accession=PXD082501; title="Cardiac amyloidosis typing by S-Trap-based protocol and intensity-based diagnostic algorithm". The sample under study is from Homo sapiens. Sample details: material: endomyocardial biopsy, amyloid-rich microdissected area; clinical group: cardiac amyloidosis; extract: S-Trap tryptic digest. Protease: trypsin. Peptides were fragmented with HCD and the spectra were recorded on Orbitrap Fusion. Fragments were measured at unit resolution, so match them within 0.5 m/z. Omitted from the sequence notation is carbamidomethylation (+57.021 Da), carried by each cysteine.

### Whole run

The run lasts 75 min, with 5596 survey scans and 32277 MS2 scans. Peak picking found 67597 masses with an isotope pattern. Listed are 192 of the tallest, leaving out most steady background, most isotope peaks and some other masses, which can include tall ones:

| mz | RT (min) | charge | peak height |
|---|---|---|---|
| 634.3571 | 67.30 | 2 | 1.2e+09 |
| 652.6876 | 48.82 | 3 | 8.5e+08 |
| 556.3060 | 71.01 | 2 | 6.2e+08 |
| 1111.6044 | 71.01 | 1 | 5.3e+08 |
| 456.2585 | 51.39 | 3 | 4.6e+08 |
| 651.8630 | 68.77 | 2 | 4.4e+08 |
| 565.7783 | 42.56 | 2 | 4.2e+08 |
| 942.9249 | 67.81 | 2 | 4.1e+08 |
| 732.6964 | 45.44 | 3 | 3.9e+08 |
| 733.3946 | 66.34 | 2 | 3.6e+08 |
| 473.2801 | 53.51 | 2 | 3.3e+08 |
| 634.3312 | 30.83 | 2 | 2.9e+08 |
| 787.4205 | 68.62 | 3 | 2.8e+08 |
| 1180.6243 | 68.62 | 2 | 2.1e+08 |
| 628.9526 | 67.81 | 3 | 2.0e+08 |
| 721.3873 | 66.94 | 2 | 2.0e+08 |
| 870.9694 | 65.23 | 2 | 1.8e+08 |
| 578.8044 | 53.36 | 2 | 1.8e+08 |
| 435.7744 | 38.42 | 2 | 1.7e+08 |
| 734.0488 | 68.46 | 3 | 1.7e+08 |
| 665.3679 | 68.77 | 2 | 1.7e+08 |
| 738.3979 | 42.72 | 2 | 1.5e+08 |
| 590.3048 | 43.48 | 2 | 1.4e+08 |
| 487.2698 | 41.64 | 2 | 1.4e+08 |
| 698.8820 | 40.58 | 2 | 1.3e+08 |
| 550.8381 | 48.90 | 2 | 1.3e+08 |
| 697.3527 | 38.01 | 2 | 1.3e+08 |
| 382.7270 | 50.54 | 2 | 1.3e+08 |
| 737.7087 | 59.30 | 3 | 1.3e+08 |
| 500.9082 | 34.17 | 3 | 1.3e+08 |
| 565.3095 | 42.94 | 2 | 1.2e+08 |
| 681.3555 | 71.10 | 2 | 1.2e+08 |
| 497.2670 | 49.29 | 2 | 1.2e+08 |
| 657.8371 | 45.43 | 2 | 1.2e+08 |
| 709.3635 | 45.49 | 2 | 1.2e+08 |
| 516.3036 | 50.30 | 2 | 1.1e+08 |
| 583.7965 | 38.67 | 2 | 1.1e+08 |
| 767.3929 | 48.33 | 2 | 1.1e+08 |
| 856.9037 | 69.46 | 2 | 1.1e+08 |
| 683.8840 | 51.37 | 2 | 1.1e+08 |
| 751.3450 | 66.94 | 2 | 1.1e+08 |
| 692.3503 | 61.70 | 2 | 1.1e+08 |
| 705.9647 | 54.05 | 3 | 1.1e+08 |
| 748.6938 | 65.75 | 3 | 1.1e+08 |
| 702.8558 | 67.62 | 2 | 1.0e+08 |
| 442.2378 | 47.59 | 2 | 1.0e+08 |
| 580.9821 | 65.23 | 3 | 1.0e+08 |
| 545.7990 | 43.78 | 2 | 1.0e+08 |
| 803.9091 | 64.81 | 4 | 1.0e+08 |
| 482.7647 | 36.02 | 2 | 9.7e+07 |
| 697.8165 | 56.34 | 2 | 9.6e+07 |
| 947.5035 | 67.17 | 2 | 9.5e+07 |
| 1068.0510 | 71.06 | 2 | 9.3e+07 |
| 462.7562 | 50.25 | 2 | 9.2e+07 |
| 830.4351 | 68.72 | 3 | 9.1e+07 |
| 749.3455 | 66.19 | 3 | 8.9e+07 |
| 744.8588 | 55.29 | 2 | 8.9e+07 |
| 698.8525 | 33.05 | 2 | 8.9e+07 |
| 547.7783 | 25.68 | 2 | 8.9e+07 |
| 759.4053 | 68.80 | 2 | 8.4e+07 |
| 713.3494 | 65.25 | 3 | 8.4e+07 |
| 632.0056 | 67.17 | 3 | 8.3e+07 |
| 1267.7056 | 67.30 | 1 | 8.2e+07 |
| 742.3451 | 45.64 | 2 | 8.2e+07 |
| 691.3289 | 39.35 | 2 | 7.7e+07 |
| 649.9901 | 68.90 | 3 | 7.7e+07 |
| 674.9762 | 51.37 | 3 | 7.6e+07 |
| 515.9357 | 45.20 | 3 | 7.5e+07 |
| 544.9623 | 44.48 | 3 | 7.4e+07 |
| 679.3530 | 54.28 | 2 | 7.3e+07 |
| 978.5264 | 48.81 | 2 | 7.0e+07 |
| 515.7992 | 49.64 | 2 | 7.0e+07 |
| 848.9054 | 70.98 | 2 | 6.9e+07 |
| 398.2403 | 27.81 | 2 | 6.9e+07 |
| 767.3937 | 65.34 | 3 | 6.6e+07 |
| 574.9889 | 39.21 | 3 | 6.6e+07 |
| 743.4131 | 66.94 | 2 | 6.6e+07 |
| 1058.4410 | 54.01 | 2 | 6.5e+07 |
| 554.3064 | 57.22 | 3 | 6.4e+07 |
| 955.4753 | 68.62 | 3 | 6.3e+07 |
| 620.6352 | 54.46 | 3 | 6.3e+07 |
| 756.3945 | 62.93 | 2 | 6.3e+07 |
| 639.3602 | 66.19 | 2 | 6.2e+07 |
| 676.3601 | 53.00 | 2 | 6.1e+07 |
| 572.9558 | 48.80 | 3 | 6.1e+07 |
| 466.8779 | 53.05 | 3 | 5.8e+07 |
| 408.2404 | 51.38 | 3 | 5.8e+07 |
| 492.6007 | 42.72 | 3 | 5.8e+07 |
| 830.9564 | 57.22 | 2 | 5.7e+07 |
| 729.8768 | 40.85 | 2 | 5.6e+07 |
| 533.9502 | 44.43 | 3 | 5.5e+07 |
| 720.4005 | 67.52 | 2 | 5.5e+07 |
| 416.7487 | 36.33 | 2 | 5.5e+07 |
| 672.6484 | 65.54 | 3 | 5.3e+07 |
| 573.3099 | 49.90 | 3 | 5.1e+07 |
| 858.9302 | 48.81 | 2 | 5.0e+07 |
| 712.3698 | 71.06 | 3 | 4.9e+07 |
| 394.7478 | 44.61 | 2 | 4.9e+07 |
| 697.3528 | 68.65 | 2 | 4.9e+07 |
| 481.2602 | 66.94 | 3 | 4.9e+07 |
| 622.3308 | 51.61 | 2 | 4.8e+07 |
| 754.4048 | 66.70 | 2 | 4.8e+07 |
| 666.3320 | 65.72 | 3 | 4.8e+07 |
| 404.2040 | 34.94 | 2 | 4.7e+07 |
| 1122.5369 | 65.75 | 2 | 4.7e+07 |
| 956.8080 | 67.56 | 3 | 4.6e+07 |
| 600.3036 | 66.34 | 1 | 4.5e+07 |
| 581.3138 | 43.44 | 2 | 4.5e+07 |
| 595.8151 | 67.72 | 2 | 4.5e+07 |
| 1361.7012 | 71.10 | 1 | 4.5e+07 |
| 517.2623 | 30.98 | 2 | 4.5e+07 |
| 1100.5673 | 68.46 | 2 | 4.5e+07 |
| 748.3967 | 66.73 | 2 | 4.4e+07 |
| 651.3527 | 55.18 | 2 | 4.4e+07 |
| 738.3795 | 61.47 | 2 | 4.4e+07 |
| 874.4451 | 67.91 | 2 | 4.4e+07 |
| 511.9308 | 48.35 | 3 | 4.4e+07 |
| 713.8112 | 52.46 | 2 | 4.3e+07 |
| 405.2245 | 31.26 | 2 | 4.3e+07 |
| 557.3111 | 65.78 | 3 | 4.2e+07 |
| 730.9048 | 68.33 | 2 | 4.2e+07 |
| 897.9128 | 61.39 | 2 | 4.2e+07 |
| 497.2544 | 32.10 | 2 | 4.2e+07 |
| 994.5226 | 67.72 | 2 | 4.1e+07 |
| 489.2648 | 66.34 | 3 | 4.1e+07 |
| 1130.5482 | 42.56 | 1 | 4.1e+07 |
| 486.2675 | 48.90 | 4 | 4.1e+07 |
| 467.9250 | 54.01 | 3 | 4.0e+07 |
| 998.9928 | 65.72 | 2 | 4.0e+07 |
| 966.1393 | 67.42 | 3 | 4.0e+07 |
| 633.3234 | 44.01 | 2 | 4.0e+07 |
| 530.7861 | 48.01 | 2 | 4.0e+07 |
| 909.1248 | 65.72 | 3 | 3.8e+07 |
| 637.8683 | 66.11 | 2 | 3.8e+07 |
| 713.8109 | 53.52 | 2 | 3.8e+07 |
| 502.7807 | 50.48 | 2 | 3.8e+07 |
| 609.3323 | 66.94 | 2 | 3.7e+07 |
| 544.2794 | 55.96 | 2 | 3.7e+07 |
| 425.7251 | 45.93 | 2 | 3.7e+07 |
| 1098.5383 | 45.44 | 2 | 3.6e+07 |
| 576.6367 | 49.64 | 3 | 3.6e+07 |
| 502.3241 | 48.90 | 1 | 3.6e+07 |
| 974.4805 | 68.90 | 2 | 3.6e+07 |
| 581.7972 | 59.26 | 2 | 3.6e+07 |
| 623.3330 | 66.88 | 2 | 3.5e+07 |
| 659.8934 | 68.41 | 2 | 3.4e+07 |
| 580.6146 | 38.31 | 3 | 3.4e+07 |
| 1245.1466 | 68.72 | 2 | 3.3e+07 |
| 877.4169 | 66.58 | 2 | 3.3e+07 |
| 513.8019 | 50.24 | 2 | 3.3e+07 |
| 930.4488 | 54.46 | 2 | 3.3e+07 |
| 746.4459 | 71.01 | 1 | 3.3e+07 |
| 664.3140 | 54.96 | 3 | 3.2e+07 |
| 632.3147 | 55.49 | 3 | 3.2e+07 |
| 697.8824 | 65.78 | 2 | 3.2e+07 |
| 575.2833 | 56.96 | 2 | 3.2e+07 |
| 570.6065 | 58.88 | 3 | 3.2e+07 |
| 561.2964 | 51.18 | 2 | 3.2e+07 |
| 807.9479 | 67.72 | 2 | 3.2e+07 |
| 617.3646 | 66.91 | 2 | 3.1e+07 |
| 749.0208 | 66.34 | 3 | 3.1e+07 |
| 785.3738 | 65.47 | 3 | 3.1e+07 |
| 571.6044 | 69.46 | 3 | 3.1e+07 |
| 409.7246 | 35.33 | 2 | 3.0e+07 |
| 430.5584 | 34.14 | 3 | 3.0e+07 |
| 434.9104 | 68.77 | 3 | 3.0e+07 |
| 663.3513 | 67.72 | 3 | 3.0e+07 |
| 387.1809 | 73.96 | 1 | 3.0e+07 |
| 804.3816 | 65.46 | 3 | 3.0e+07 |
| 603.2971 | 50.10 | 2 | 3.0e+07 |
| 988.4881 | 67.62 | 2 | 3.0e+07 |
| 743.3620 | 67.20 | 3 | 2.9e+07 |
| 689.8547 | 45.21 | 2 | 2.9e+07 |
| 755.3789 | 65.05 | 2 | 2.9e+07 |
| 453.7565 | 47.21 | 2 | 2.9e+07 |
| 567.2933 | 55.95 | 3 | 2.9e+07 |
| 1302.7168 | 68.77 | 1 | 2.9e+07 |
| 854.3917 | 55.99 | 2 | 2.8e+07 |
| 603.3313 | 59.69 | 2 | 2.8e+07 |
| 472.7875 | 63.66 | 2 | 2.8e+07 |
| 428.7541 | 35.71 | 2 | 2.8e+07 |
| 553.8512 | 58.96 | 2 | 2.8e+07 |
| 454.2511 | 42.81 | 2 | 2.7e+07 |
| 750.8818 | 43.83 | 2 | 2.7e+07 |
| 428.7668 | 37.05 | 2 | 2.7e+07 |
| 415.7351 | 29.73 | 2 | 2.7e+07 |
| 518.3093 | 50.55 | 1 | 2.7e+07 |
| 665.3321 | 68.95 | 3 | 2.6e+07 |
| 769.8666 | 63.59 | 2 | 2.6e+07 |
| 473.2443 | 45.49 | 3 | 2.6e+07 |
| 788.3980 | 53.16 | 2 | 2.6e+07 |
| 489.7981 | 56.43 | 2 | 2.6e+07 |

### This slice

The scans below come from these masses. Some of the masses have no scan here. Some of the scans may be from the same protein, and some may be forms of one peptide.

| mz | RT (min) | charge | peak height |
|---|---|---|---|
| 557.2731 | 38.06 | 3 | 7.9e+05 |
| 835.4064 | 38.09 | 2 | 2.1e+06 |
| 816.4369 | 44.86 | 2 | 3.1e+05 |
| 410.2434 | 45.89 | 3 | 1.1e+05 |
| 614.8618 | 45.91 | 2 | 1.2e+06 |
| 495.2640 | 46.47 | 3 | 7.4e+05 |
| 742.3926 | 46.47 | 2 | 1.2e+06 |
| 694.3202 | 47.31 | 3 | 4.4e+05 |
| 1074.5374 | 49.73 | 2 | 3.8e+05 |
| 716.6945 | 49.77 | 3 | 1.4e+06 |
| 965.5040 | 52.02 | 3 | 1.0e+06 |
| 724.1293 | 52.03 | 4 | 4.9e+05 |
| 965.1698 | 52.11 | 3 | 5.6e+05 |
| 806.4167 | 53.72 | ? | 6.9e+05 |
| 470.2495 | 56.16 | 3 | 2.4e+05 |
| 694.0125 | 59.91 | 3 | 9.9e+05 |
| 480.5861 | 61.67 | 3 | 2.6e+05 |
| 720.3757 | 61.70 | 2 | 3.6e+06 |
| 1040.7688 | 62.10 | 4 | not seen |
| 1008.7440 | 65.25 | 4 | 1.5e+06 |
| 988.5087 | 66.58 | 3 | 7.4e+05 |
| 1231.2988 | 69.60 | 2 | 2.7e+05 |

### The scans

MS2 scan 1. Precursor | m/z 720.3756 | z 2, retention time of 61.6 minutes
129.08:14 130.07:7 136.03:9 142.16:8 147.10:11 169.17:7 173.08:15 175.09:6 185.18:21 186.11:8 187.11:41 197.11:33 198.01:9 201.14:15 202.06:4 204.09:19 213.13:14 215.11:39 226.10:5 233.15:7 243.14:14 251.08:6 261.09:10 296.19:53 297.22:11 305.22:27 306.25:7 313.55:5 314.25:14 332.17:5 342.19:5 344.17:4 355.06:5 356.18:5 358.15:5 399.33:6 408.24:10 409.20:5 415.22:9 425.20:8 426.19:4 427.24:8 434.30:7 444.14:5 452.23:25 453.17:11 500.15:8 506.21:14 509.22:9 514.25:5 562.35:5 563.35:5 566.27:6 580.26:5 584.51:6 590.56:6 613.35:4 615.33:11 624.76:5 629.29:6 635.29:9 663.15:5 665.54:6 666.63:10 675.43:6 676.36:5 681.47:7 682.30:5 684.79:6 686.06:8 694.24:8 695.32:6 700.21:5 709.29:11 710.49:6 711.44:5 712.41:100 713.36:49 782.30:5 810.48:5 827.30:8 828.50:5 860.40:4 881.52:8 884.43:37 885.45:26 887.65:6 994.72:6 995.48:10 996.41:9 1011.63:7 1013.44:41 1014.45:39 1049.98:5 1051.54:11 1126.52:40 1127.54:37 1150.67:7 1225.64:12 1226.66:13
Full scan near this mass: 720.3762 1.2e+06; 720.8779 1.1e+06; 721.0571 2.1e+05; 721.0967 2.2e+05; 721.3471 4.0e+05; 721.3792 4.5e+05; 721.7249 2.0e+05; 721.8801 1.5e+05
Plausible peptides:
1. LTVLEGDPYFTGK	99%
Marked peaks:
y1+ +K 147.10
y2+ +G 204.09
y3+ +T 305.22
y4+ +F 452.23
y5+ +Y 615.33
y6+ +P 712.41
y8+ +GD 884.43
y9+ +E 1013.44
y10+ +L 1126.52
y11+ +V 1225.64
b2+ +LT 215.11
b3+ +V 314.25
b4+ +L 427.24
b6+ +EG 613.35
y1-H2O+ 129.08
y9-H2O+ 995.48
b2-H2O+ 197.11
b3-H2O+ 296.19
a2+ 187.11
a4+ 399.33
Imm-Y 136.03
y6+ isotope 713.36
y8+ isotope 885.45

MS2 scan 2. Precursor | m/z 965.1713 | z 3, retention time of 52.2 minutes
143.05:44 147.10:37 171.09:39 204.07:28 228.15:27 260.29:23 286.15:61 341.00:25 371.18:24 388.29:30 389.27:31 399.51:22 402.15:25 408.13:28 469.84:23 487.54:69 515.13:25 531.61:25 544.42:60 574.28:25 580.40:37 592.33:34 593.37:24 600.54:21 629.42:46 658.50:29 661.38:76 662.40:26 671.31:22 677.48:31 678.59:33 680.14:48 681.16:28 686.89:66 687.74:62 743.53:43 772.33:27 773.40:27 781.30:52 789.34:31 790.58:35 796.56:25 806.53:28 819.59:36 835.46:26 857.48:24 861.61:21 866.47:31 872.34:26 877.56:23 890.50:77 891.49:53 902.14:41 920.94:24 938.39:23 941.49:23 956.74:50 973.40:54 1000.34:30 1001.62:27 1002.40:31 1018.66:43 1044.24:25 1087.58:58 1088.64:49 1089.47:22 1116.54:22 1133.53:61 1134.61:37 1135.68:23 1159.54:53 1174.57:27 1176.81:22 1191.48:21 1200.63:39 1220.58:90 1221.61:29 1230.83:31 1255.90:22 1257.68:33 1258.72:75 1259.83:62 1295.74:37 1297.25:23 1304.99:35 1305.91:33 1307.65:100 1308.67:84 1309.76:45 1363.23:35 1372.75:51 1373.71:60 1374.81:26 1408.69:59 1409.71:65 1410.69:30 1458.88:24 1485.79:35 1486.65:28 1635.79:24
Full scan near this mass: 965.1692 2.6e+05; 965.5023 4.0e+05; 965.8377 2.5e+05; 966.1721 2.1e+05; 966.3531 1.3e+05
Plausible peptides:
1. VADPIERPSPPVNLTSSDQTQSSVQLK	99%
Marked peaks:
y1+ +K 147.10
y2+ +L 260.29
y3+ +Q 388.29
y5+ +SV 574.28
y6+ +S 661.38
y7+ +Q 789.34
y8+ +T 890.50
y9+ +Q 1018.66
y10+ +D 1133.53
y11+ +S 1220.58
y12+ +S 1307.65
y13+ +T 1408.69
y15+ +NL 1635.79
y24++ 1304.99
b2+ +VA 171.09
b3+ +D 286.15
b7+ 781.30
b11+ 1159.54
b11++ 580.40
b12+ +V 1258.72
b13+ +N 1372.75
b13++ 686.89
b14+ +L 1485.79
b14++ 743.53
b18++ 938.39
b19++ +Q 1002.40
y3-NH3+ 371.18
y7-NH3+ 772.33
y9-NH3+ 1001.62
y10-NH3+ 1116.54
b20-H2O++ 1044.24
a2+ 143.05
y6+ isotope 662.40
y8+ isotope 891.49
y10+ isotope 1134.61
y11+ isotope 1221.61
b12+ isotope 1259.83
y12+ isotope 1308.67
y13+ isotope 1409.71
b14+ isotope 1486.65

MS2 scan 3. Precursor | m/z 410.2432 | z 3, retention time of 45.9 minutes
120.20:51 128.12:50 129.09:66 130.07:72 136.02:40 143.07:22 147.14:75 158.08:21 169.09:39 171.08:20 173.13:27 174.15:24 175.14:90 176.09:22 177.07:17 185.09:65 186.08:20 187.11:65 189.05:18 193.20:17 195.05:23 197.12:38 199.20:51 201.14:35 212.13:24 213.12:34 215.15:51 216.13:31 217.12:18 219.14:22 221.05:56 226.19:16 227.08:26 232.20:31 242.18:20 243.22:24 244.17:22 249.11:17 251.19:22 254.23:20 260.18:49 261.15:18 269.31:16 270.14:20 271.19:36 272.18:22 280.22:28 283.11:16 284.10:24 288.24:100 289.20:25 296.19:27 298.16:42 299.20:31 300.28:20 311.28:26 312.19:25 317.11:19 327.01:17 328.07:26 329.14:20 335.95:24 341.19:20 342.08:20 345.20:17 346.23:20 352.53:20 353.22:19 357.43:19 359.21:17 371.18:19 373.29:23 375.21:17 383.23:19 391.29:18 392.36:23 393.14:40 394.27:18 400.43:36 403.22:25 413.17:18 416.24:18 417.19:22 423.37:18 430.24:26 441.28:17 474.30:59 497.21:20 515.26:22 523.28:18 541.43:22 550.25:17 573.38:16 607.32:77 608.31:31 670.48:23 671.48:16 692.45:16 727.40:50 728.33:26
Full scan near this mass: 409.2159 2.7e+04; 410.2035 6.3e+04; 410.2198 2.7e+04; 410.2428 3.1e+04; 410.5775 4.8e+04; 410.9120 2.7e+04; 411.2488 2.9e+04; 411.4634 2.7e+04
Plausible peptides:
1. LSQTEPVTLIK	99%
Marked peaks:
y1+ +K 147.14
y2+ +I 260.18
y3+ +L 373.29
y4+ +T 474.30
y5+ +V 573.38
y6+ +P 670.48
y6++ 335.95
y7++ +E 400.43
b2+ +LS 201.14
b4+ +QT 430.24
b5++ +E 280.22
y1-H2O+ 129.09
a2+ 173.13

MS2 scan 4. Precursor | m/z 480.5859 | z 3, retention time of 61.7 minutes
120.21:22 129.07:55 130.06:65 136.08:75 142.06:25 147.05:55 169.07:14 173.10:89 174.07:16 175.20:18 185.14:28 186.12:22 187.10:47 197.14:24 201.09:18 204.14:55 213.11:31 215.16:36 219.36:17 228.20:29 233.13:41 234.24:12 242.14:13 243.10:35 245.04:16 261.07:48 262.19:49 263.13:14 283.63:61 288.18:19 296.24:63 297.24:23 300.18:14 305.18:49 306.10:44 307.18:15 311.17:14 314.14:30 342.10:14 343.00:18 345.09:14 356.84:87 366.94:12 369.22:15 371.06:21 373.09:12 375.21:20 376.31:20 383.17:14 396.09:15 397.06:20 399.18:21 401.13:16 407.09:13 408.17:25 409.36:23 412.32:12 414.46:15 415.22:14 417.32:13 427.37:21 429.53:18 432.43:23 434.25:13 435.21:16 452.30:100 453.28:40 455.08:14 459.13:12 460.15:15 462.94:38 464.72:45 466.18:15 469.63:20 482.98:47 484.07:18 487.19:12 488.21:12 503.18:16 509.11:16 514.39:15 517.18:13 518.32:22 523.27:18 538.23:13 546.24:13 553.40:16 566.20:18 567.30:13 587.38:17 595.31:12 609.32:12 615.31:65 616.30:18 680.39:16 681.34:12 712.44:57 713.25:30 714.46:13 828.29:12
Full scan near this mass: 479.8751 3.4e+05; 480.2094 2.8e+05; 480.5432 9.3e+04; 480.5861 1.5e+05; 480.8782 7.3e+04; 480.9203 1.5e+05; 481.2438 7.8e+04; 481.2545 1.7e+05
Same neutral mass as scan 1, in a different charge state and at about the same time. Recurring here: scan 1's b3+, b4+, y1+, y2+, y3+, y4+, y5+ and y6+.
Plausible peptides:
1. LTVLEGDPYFTGK	99%
Marked peaks:
y1+ +K 147.05
y2+ +G 204.14
y3+ +T 305.18
y4+ +F 452.30
y5+ +Y 615.31
y6+ +P 712.44
y6++ 356.84
y7++ +D 414.46
b2+ +LT 215.16
b3+ +V 314.14
b4+ +L 427.37
y1-H2O+ 129.07
y3-NH3+ 288.18
y4-NH3+ 435.21
b2-H2O+ 197.14
b3-H2O+ 296.24
a2+ 187.10
Imm-Y 136.08
y4+ isotope 453.28
y5+ isotope 616.30
y6+ isotope 713.25

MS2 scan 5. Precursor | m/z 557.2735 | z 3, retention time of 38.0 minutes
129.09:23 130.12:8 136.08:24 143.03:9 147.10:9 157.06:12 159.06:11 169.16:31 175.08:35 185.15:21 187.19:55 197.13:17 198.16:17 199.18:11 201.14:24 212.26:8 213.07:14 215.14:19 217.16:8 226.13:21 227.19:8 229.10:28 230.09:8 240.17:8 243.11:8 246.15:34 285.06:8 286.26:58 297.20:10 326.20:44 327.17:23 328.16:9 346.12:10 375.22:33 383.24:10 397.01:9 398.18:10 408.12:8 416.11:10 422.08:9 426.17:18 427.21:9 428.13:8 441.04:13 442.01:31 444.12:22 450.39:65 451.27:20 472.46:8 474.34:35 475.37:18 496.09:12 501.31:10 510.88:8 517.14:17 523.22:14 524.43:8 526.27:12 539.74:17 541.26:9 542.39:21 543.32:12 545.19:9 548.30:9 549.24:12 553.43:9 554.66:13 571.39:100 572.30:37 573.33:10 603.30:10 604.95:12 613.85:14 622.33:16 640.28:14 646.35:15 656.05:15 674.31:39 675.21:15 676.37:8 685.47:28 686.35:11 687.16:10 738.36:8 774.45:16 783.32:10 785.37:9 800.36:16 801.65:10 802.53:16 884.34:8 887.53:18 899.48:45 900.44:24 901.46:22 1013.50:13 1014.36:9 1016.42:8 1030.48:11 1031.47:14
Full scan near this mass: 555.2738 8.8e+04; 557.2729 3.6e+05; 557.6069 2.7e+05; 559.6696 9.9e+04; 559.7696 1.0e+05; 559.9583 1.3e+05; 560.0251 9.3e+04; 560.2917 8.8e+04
Plausible peptides:
1. VGTGEPVETDNPVEAR	99%
Marked peaks:
y1+ +R 175.08
y2+ +A 246.15
y3+ +E 375.22
y4+ +V 474.34
y5+ +P 571.39
y5++ 286.26
y6+ +N 685.47
y7+ +D 800.36
y9+ +ET 1030.48
y11++ +PV 613.85
b5+ 444.12
b6+ +P 541.26
b7+ +V 640.28
y8-NH3+ 884.34
b3-H2O+ 240.17
b4-H2O+ 297.20
b5-H2O+ 426.17
b6-H2O+ 523.22
b7-H2O+ 622.33
a2+ 129.09
b2+ or y1-H2O+ 157.06
y5+ isotope 572.30
y6+ isotope 686.35

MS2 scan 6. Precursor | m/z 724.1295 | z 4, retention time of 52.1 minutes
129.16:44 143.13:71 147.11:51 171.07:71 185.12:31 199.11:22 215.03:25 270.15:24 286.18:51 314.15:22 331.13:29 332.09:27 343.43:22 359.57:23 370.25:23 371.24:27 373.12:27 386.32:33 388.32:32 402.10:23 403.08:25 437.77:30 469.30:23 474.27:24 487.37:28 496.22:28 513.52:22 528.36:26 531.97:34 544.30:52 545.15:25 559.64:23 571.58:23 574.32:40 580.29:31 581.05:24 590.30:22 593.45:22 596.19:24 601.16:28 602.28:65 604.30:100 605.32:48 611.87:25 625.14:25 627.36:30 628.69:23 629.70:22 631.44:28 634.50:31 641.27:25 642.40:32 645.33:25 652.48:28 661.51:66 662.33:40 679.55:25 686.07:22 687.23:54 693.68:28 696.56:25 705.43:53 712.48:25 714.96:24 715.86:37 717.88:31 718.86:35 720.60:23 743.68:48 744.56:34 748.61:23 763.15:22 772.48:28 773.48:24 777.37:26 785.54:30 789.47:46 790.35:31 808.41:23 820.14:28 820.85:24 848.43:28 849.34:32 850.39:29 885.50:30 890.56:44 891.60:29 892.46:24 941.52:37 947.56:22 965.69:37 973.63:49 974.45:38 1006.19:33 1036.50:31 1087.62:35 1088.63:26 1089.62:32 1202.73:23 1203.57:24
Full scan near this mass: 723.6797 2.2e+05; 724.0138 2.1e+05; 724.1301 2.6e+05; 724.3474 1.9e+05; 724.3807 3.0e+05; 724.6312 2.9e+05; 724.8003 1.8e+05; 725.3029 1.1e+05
The same neutral mass as scan 2, in a different charge state and at about the same time. The peaks in common include that scan's b13++, b14++, y1+, y3+, y5+, y6+, y7+ and y8+.
Plausible peptides:
1. VADPIERPSPPVNLTSSDQTQSSVQLK	99%
Marked peaks:
y1+ +K 147.11
y3+ +QL 388.32
y4+ +V 487.37
y5+ +S 574.32
y6+ +S 661.51
y7+ +Q 789.47
y8+ +T 890.56
b2+ +VA 171.07
b3+ +D 286.18
b5+ +PI 496.22
b10++ 531.97
b11++ +P 580.29
b13++ +VN 687.23
b14++ +L 743.68
y1-H2O+ 129.16
y3-H2O+ 370.25
y3-NH3+ 371.24
y4-H2O+ 469.30
y7-NH3+ 772.48
y11-H2O+ 1202.73
b9-H2O+ 947.56
a2+ 143.13
y8+ isotope 891.60

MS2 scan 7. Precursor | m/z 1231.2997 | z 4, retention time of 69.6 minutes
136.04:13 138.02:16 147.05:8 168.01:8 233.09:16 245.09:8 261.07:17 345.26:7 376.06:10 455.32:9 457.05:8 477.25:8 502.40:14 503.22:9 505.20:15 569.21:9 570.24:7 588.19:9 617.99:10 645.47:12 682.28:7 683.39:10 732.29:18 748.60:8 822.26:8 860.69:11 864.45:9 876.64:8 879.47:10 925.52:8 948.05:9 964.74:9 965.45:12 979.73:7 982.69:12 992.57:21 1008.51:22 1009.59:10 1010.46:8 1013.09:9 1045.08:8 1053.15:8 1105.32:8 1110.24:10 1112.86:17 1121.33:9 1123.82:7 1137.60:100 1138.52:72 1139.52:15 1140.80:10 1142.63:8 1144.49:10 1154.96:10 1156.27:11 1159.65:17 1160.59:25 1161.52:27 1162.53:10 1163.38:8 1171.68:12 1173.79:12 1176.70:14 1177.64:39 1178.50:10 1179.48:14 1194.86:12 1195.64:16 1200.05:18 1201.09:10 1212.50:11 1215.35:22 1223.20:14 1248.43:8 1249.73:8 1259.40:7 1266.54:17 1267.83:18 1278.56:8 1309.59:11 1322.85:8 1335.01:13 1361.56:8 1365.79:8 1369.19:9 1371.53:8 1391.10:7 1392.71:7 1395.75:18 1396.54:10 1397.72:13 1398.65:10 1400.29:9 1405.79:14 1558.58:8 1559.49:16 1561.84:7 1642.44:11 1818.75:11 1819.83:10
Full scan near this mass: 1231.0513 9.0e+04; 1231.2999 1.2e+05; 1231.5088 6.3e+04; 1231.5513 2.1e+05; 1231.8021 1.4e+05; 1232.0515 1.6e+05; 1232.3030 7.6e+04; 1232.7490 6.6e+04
Plausible peptides:
1. RVFIESFEEPYDELEVEPYTEPFEQPYYEEPDEDYEEIK via the M+1 peak	90%
Marked peaks:
y1+ +K 147.05
y7+ 925.52
y10+ +EPD 1266.54
y11+ +E 1395.75
y12+ +Y 1558.58
y14+ +PY 1818.75
y18++ 1160.59
y22++ 1405.79
b5+ 645.47
b6+ +S 732.29
b7+ +F 879.47
b8+ +E 1008.51
b10++ +EP 617.99
b11+ +Y 1397.72
b18++ 1105.32
b19-H2O++ 1177.64
b9++ or y9++ 569.21
y9+ or b9+ 1137.60
Imm-Y 136.04
b8+ isotope 1009.59
b11+ isotope 1398.65
y14+ isotope 1819.83

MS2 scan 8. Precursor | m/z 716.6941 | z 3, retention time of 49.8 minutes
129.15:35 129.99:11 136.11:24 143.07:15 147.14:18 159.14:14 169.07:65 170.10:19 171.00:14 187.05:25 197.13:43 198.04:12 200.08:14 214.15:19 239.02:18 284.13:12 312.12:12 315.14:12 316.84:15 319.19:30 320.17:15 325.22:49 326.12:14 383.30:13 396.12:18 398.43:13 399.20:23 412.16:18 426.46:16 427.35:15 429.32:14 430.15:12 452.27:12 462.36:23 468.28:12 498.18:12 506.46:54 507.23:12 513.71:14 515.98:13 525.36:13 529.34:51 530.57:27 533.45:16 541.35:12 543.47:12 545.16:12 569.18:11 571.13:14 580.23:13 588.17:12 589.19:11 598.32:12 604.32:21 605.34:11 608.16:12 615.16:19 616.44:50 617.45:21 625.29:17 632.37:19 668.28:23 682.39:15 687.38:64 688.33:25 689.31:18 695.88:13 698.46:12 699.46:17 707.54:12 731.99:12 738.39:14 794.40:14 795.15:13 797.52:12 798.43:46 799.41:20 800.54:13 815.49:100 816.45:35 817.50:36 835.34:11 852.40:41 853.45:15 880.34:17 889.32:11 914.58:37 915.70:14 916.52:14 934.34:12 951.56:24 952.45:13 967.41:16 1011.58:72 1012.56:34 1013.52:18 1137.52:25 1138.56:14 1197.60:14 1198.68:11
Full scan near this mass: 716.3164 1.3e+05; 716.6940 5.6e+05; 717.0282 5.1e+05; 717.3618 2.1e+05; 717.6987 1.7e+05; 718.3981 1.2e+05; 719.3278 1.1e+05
Plausible peptides:
1. VAAENM[Oxidation]YGVGEPVQASPITAK	99%
Marked peaks:
y1+ +K 147.14
y3+ +TA 319.19
y5+ +PI 529.34
y6+ +S 616.44
y7+ +A 687.38
y8+ +Q 815.49
y9+ +V 914.58
y10+ +P 1011.58
y10++ 506.46
y11++ +E 571.13
y12+ +G 1197.60
b6+ 632.37
b8+ +YG 852.40
b11+ +VGE 1137.52
b11++ 569.18
y1-H2O+ 129.15
y8-H2O+ 797.52
y8-NH3+ 798.43
b8-NH3+ 835.34
a3+ 214.15
a6+ 604.32
Imm-Y 136.11
y6+ isotope 617.45
y7+ isotope 688.33
y8-NH3+ isotope 799.41
y8+ isotope 816.45
b8+ isotope 853.45
y10+ isotope 1012.56
b11+ isotope 1138.56
y12+ isotope 1198.68

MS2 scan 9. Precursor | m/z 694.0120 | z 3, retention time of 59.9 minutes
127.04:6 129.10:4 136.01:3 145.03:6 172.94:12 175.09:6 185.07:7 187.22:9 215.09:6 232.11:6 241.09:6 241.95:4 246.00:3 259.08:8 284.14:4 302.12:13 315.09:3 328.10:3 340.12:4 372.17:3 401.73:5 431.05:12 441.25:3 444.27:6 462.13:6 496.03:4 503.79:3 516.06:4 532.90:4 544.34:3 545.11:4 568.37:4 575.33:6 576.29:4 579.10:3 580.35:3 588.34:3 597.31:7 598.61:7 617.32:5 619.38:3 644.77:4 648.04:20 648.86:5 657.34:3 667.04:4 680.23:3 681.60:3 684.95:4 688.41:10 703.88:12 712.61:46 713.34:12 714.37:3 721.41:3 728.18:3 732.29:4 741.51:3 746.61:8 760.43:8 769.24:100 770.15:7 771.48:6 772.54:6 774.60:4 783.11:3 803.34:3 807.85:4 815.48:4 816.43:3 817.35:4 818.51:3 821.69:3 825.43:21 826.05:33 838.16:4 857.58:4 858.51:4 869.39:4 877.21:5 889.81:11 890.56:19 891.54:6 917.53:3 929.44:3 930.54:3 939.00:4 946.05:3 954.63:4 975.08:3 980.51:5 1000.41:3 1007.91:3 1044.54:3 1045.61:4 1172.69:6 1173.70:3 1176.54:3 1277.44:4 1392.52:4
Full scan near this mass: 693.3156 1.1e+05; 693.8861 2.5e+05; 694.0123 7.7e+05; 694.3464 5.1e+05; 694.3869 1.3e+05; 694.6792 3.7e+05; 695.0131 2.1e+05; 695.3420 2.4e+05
Plausible peptides:
1. GDEEIIETGRYEILTEGR	99%
Marked peaks:
y1+ +R 175.09
y2+ +G 232.11
y5+ +LTE 575.33
y6+ +I 688.41
y8+ +YE 980.51
y10++ +GR 597.31
y11++ +T 648.04
y12++ +E 712.61
y13++ +I 769.24
y14++ +I 825.43
y15++ +E 889.81
y16++ +E 954.63
b2+ +GD 172.94
b3+ +E 302.12
b4+ +E 431.05
b6+ +II 657.34
y2-NH3+ 215.09
b3-H2O+ 284.14
b8-H2O+ 869.39
a2+ 145.03
Imm-Y 136.01

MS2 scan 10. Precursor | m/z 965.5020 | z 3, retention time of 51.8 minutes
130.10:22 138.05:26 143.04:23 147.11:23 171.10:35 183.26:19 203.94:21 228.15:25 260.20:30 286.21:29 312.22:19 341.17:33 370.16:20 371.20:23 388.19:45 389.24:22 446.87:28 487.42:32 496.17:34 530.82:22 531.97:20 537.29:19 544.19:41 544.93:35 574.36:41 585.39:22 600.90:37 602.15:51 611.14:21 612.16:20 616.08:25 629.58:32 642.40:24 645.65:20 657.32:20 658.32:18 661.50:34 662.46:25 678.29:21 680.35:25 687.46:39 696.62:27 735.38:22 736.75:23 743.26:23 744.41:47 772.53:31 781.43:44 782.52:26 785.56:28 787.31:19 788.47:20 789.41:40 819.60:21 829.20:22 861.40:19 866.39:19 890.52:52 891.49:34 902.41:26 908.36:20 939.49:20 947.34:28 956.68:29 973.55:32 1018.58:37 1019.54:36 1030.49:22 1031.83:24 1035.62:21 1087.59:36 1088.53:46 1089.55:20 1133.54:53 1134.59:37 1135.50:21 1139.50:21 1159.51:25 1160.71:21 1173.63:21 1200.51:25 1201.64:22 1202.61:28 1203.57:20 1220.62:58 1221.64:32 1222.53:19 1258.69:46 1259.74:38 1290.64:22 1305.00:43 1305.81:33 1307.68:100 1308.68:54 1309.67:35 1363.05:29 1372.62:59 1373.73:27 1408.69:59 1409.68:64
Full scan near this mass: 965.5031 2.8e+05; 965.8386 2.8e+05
Plausible peptides:
1. VADPIERPSPPVNLTSSDQTQSSVQLK via the M+1 peak	65%
2. VADPIERPSPPVN[Deamidated]LTSSDQTQSSVQLK	15%
3. VADPIERPSPPVNLTSSDQ[Deamidated]TQSSVQLK	5%
Marked peaks for the leading candidate:
y1+ +K 147.11
y2+ +L 260.20
y3+ +Q 388.19
y4+ +V 487.42
y5+ +S 574.36
y6+ +S 661.50
y7+ +Q 789.41
y8+ +T 890.52
y9+ +Q 1018.58
y10+ +D 1133.54
y11+ +S 1220.62
y12+ +S 1307.68
y13+ +T 1408.69
y24++ 1305.00
b2+ +VA 171.10
b3+ +D 286.21
b5+ +PI 496.17
b7+ +ER 781.43
b11+ 1159.51
b12+ +V 1258.69
y1-NH3+ 130.10
y3-NH3+ 371.20
y11-H2O+ 1202.61
y12-NH3+ 1290.64
b8-NH3+ 861.40
a2+ 143.04
b7+ isotope 782.52
y8+ isotope 891.49
y10+ isotope 1134.59
y11+ isotope 1221.64
b12+ isotope 1259.74
y12+ isotope 1308.68
y13+ isotope 1409.68

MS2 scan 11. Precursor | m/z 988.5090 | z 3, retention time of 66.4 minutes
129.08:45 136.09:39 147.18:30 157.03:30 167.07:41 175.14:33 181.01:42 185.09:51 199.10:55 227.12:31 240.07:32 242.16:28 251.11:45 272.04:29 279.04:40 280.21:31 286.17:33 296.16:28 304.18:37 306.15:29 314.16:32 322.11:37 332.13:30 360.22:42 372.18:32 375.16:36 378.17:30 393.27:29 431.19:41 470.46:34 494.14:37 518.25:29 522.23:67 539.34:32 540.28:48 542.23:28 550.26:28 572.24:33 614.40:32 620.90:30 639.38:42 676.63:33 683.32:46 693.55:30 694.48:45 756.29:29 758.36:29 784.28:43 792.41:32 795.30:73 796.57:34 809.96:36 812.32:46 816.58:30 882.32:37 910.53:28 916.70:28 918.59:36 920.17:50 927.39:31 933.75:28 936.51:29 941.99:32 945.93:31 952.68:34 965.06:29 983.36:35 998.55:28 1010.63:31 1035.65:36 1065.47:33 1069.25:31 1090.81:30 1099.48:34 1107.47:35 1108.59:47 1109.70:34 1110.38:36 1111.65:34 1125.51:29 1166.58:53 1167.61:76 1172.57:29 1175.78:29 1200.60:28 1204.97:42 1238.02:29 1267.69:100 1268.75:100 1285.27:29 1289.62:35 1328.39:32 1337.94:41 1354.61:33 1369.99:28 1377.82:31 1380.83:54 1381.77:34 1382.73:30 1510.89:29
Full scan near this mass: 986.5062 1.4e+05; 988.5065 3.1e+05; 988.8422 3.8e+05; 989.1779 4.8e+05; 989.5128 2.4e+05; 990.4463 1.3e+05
Plausible peptides:
1. EPPSFVQKPDPM[Oxidation]DVLTGTNVTFTSIVK	90%
Marked peaks:
y1+ +K 147.18
y6+ 694.48
y7+ +T 795.30
y11+ 1166.58
y12+ +T 1267.69
y13+ +L 1380.83
y17++ 920.17
b2+ +EP 227.12
b9+ 1010.63
b10+ +D 1125.51
b14++ 792.41
b19++ 1035.65
y1-H2O+ 129.08
b3-H2O+ 306.15
a2+ 199.10
a3+ 296.16
b4-H2O+ or b7++ 393.27
y12+ isotope 1268.75
y13+ isotope 1381.77

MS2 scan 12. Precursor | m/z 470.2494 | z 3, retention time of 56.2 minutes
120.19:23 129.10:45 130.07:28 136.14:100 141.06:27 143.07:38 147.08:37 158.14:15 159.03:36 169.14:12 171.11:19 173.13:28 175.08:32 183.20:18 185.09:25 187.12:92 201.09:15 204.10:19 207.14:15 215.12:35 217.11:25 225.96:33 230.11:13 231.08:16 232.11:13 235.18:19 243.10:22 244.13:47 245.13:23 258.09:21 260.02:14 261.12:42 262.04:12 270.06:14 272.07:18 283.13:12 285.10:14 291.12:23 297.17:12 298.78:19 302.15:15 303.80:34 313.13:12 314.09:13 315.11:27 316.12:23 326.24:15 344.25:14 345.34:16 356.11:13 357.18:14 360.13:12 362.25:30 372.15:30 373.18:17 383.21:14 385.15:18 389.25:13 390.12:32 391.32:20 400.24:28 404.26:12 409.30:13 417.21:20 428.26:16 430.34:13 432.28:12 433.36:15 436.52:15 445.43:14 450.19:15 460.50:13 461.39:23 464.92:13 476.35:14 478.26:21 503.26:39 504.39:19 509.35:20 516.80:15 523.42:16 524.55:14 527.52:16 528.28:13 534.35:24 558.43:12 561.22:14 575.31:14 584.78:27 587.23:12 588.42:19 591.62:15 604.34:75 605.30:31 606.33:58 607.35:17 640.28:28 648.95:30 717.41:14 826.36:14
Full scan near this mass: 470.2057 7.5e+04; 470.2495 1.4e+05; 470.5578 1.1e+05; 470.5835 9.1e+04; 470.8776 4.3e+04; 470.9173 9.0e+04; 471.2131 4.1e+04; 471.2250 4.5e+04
Plausible peptides:
1. ADAGIYTITLENK	99%
Marked peaks:
y1+ +K 147.08
y2+ +N 261.12
y3+ +E 390.12
y4+ +L 503.26
y5+ +T 604.34
y6+ +I 717.41
b2+ +AD 187.12
b3+ +A 258.09
b4+ +G 315.11
b5+ +I 428.26
y1-H2O+ 129.10
a2+ 159.03
a3+ 230.11
Imm-Y 136.14
y5+ isotope 605.30

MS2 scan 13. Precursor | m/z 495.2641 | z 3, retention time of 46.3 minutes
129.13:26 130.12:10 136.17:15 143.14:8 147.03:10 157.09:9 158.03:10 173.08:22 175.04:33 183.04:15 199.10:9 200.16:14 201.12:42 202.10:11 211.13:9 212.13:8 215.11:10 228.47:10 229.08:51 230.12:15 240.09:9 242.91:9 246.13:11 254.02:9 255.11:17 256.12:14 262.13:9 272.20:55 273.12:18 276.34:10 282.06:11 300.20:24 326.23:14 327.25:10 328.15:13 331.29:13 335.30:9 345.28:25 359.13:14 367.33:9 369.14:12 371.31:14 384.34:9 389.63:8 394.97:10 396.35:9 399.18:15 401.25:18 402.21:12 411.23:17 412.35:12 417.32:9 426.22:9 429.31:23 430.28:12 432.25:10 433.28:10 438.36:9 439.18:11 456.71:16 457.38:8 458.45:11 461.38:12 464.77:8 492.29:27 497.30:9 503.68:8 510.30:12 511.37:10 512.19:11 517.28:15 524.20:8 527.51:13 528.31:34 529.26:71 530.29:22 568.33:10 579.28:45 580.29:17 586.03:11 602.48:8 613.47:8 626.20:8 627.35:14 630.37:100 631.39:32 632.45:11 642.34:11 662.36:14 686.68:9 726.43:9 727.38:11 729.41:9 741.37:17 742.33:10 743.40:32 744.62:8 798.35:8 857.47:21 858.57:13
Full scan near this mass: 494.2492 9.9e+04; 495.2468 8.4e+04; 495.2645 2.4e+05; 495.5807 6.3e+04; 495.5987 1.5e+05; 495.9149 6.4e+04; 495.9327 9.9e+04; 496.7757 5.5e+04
Plausible peptides:
1. VEVEAVNITQEPR	99%
Marked peaks:
y1+ +R 175.04
y2+ +P 272.20
y3+ +E 401.25
y4+ +Q 529.26
y5+ +T 630.37
y6+ +I 743.40
y7+ +N 857.47
y10++ +EAV 579.28
b2+ +VE 229.08
b3+ +V 328.15
b5+ +EA 528.31
b6+ +V 627.35
b7+ +N 741.37
b7++ 371.31
y1-H2O+ 157.09
y2-NH3+ 255.11
b2-H2O+ 211.13
b5-H2O+ 510.30
a2+ 201.12
a3+ 300.20
y4+ isotope 530.29
y5+ isotope 631.39
b7+ isotope 742.33
y7+ isotope 858.57

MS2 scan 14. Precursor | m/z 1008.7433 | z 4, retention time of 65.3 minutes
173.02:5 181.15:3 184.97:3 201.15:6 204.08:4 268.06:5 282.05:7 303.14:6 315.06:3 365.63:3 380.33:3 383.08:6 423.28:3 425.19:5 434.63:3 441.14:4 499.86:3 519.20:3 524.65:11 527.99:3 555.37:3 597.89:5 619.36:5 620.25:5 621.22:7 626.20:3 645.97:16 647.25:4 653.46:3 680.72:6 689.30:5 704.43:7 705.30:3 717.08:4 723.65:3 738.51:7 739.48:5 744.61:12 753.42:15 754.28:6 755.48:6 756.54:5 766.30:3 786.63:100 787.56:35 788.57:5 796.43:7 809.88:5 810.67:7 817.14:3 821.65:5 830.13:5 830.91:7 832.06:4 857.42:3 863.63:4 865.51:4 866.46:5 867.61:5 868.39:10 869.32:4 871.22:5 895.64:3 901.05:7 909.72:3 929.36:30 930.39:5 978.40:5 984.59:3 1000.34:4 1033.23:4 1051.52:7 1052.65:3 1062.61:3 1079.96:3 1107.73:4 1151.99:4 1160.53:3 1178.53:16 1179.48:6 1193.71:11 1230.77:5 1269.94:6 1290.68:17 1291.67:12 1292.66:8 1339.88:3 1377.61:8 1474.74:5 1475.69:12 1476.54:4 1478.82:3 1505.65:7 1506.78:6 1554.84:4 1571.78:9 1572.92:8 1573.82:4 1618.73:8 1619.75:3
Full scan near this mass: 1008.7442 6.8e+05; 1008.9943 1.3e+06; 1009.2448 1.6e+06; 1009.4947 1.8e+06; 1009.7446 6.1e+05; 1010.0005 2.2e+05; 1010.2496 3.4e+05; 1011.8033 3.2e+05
Plausible peptides:
1. AENEAGVGHPSEPTEILSIEDPTSPPSPPLDLHVTDAGR	99%
Marked peaks:
y3+ +AGR 303.14
y5+ +TD 519.20
y7+ +HV 755.48
y8+ +L 868.39
y11+ +PLD 1193.71
y12+ +P 1290.68
y12++ 645.97
y13+ +S 1377.61
y14+ +P 1474.74
y15+ +P 1571.78
y15++ 786.63
y18++ +PTS 929.36
y21++ +IED 1107.73
b2+ +AE 201.15
b3+ +N 315.06
b9+ 865.51
b12+ +PSE 1178.53
b15+ +PTE 1505.65
b15++ 753.42
b16+ +I 1618.73
b16++ 809.88
y15-NH3+ 1554.84
b12-H2O+ 1160.53
b15-H2O++ 744.61
y8+ isotope 869.32
b12+ isotope 1179.48
y12+ isotope 1291.67
b15+ isotope 1506.78
y15+ isotope 1572.92
b16+ isotope 1619.75

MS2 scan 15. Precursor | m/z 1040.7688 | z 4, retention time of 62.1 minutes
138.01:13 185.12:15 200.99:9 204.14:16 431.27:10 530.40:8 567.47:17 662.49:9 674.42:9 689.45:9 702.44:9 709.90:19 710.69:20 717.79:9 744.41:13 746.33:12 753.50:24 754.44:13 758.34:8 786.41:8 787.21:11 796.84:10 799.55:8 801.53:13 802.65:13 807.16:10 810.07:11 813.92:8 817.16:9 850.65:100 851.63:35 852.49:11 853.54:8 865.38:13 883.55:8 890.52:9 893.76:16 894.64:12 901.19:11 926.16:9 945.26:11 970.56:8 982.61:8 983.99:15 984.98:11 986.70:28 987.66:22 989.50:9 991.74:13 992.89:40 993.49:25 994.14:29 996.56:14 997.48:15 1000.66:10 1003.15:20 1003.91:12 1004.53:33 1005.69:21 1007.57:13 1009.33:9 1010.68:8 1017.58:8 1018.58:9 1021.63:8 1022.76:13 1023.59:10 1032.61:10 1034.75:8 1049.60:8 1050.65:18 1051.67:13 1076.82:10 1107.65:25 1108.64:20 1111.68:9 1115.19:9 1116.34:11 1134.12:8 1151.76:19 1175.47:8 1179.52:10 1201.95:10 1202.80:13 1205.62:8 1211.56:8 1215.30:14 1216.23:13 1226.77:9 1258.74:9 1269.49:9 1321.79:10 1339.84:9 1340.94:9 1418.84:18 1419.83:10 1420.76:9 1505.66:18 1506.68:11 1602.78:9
Relative to scan 14, the neutral mass is about 128.10 Da heavier. Shared peaks include scan 14's b2+, b9+ and b16++. Shifted by that mass: that scan's y3+ to 431.27 (y4+ here), y7+ to 883.55 (y8+ here), y8+ to 996.56 (y9+ here), y11+ to 1321.79 (y12+ here), y12+ to 1418.84 (y13+ here).
Plausible peptides:
1. AENEAGVGHPSEPTEILSIEDPTSPPSPPLDLHVTDAGRK	99%
Marked peaks:
y4+ 431.27
y7+ +VTD 746.33
y8+ +H 883.55
y9+ +L 996.56
y10+ +D 1111.68
y12+ +PL 1321.79
y13+ +P 1418.84
y15+ +PS 1602.78
y16++ +P 850.65
y19++ +PTS 992.89
y20++ +D 1050.65
y21++ +E 1115.19
y23++ +SI 1215.30
b2+ +AE 200.99
b9+ 865.38
b11+ +PS 1049.60
b16++ 810.07
b15++ or y14++ 753.50
b15+ or y14+ 1505.66
y13+ isotope 1419.83

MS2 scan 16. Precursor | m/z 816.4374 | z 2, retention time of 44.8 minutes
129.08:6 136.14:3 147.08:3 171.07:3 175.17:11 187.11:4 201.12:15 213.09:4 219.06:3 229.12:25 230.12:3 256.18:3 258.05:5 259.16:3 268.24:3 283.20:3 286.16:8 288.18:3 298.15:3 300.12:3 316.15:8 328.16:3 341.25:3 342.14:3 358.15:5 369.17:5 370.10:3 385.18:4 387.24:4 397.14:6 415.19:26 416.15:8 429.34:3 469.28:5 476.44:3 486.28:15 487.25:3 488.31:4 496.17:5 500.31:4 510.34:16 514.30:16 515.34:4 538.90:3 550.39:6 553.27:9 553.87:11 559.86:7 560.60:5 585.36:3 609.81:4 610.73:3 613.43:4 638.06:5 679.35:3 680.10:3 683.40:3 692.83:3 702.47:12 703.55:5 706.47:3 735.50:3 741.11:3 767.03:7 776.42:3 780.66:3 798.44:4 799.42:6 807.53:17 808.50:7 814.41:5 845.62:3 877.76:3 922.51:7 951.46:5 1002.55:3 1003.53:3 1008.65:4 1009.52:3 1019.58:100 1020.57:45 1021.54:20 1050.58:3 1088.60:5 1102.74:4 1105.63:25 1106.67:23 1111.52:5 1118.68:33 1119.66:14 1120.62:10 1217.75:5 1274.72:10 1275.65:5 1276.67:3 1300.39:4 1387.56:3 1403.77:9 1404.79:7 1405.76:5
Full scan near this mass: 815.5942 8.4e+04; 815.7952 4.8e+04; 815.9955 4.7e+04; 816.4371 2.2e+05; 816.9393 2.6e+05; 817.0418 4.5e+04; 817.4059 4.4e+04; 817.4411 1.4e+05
Plausible peptides:
1. VEEGVVPDKEYVLR	99%
Marked peaks:
y1+ +R 175.17
y2+ +L 288.18
y4+ +YV 550.39
y5+ +E 679.35
y6+ +K 807.53
y7+ +D 922.51
y8+ +P 1019.58
y8++ 510.34
y9+ +V 1118.68
y9++ 559.86
y10+ +V 1217.75
y11+ +G 1274.72
y12+ +E 1403.77
y12++ 702.47
b2+ +VE 229.12
b3+ +E 358.15
b4+ +G 415.19
b5+ +V 514.30
b6+ +V 613.43
y8-NH3+ 1002.55
b4-H2O+ 397.14
b5-H2O+ 496.17
a2+ 201.12
a5+ 486.28
a6+ 585.36
Imm-Y 136.14
b4+ isotope 416.15
b5+ isotope 515.34
y6+ isotope 808.50
y8-NH3+ isotope 1003.53
y8+ isotope 1020.57
y9+ isotope 1119.66
y11+ isotope 1275.65
y12+ isotope 1404.79

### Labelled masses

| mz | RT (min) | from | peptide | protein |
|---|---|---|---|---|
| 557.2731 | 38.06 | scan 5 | VGTGEPVETDNPVEAR | TTN |
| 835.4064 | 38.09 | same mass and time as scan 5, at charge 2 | VGTGEPVETDNPVEAR | TTN |
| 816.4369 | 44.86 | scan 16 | VEEGVVPDKEYVLR | TTN |
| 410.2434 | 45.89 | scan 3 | LSQTEPVTLIK | TTN |
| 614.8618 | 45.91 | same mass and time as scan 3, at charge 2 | LSQTEPVTLIK | TTN |
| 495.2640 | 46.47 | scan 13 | VEVEAVNITQEPR | TTN |
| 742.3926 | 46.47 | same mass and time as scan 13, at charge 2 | VEVEAVNITQEPR | TTN |
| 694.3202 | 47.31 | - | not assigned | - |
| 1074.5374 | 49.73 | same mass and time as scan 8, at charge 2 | VAAENM[Oxidation]YGVGEPVQASPITAK | TTN |
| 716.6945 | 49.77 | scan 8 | VAAENM[Oxidation]YGVGEPVQASPITAK | TTN |
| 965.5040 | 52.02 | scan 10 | VADPIERPSPPVNLTSSDQTQSSVQLK via the M+1 peak (modification uncertain) | TTN |
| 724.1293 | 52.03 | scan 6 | VADPIERPSPPVNLTSSDQTQSSVQLK | TTN |
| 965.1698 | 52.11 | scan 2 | VADPIERPSPPVNLTSSDQTQSSVQLK | TTN |
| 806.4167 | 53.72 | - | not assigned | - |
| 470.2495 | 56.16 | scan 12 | ADAGIYTITLENK | TTN |
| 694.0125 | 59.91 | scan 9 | GDEEIIETGRYEILTEGR | TTN |
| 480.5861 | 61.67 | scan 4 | LTVLEGDPYFTGK | TTN |
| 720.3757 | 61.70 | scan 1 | LTVLEGDPYFTGK | TTN |
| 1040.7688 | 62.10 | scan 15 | AENEAGVGHPSEPTEILSIEDPTSPPSPPLDLHVTDAGRK | TTN |
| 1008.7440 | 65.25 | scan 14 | AENEAGVGHPSEPTEILSIEDPTSPPSPPLDLHVTDAGR | TTN |
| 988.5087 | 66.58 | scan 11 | EPPSFVQKPDPM[Oxidation]DVLTGTNVTFTSIVK | TTN |
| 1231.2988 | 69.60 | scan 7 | RVFIESFEEPYDELEVEPYTEPFEQPYYEEPDEDYEEIK via the M+1 peak | TTN |

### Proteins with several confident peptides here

- Scans 1, 2, 3, 4, 5, 6, 7, 8, 9, 10, 11, 12, 13, 14, 15 and 16: 13 peptides of Titin (TTN, Q8WZ42). These scans cover residues 4108-4120, 8700-8726, 9577-9587, 9994-10032, 12938-12950, 13425-13442, 14097-14112, 14212-14238, 14784-14804, 15187-15226, 15273-15286 and 15379-15391 of its 34350 residues.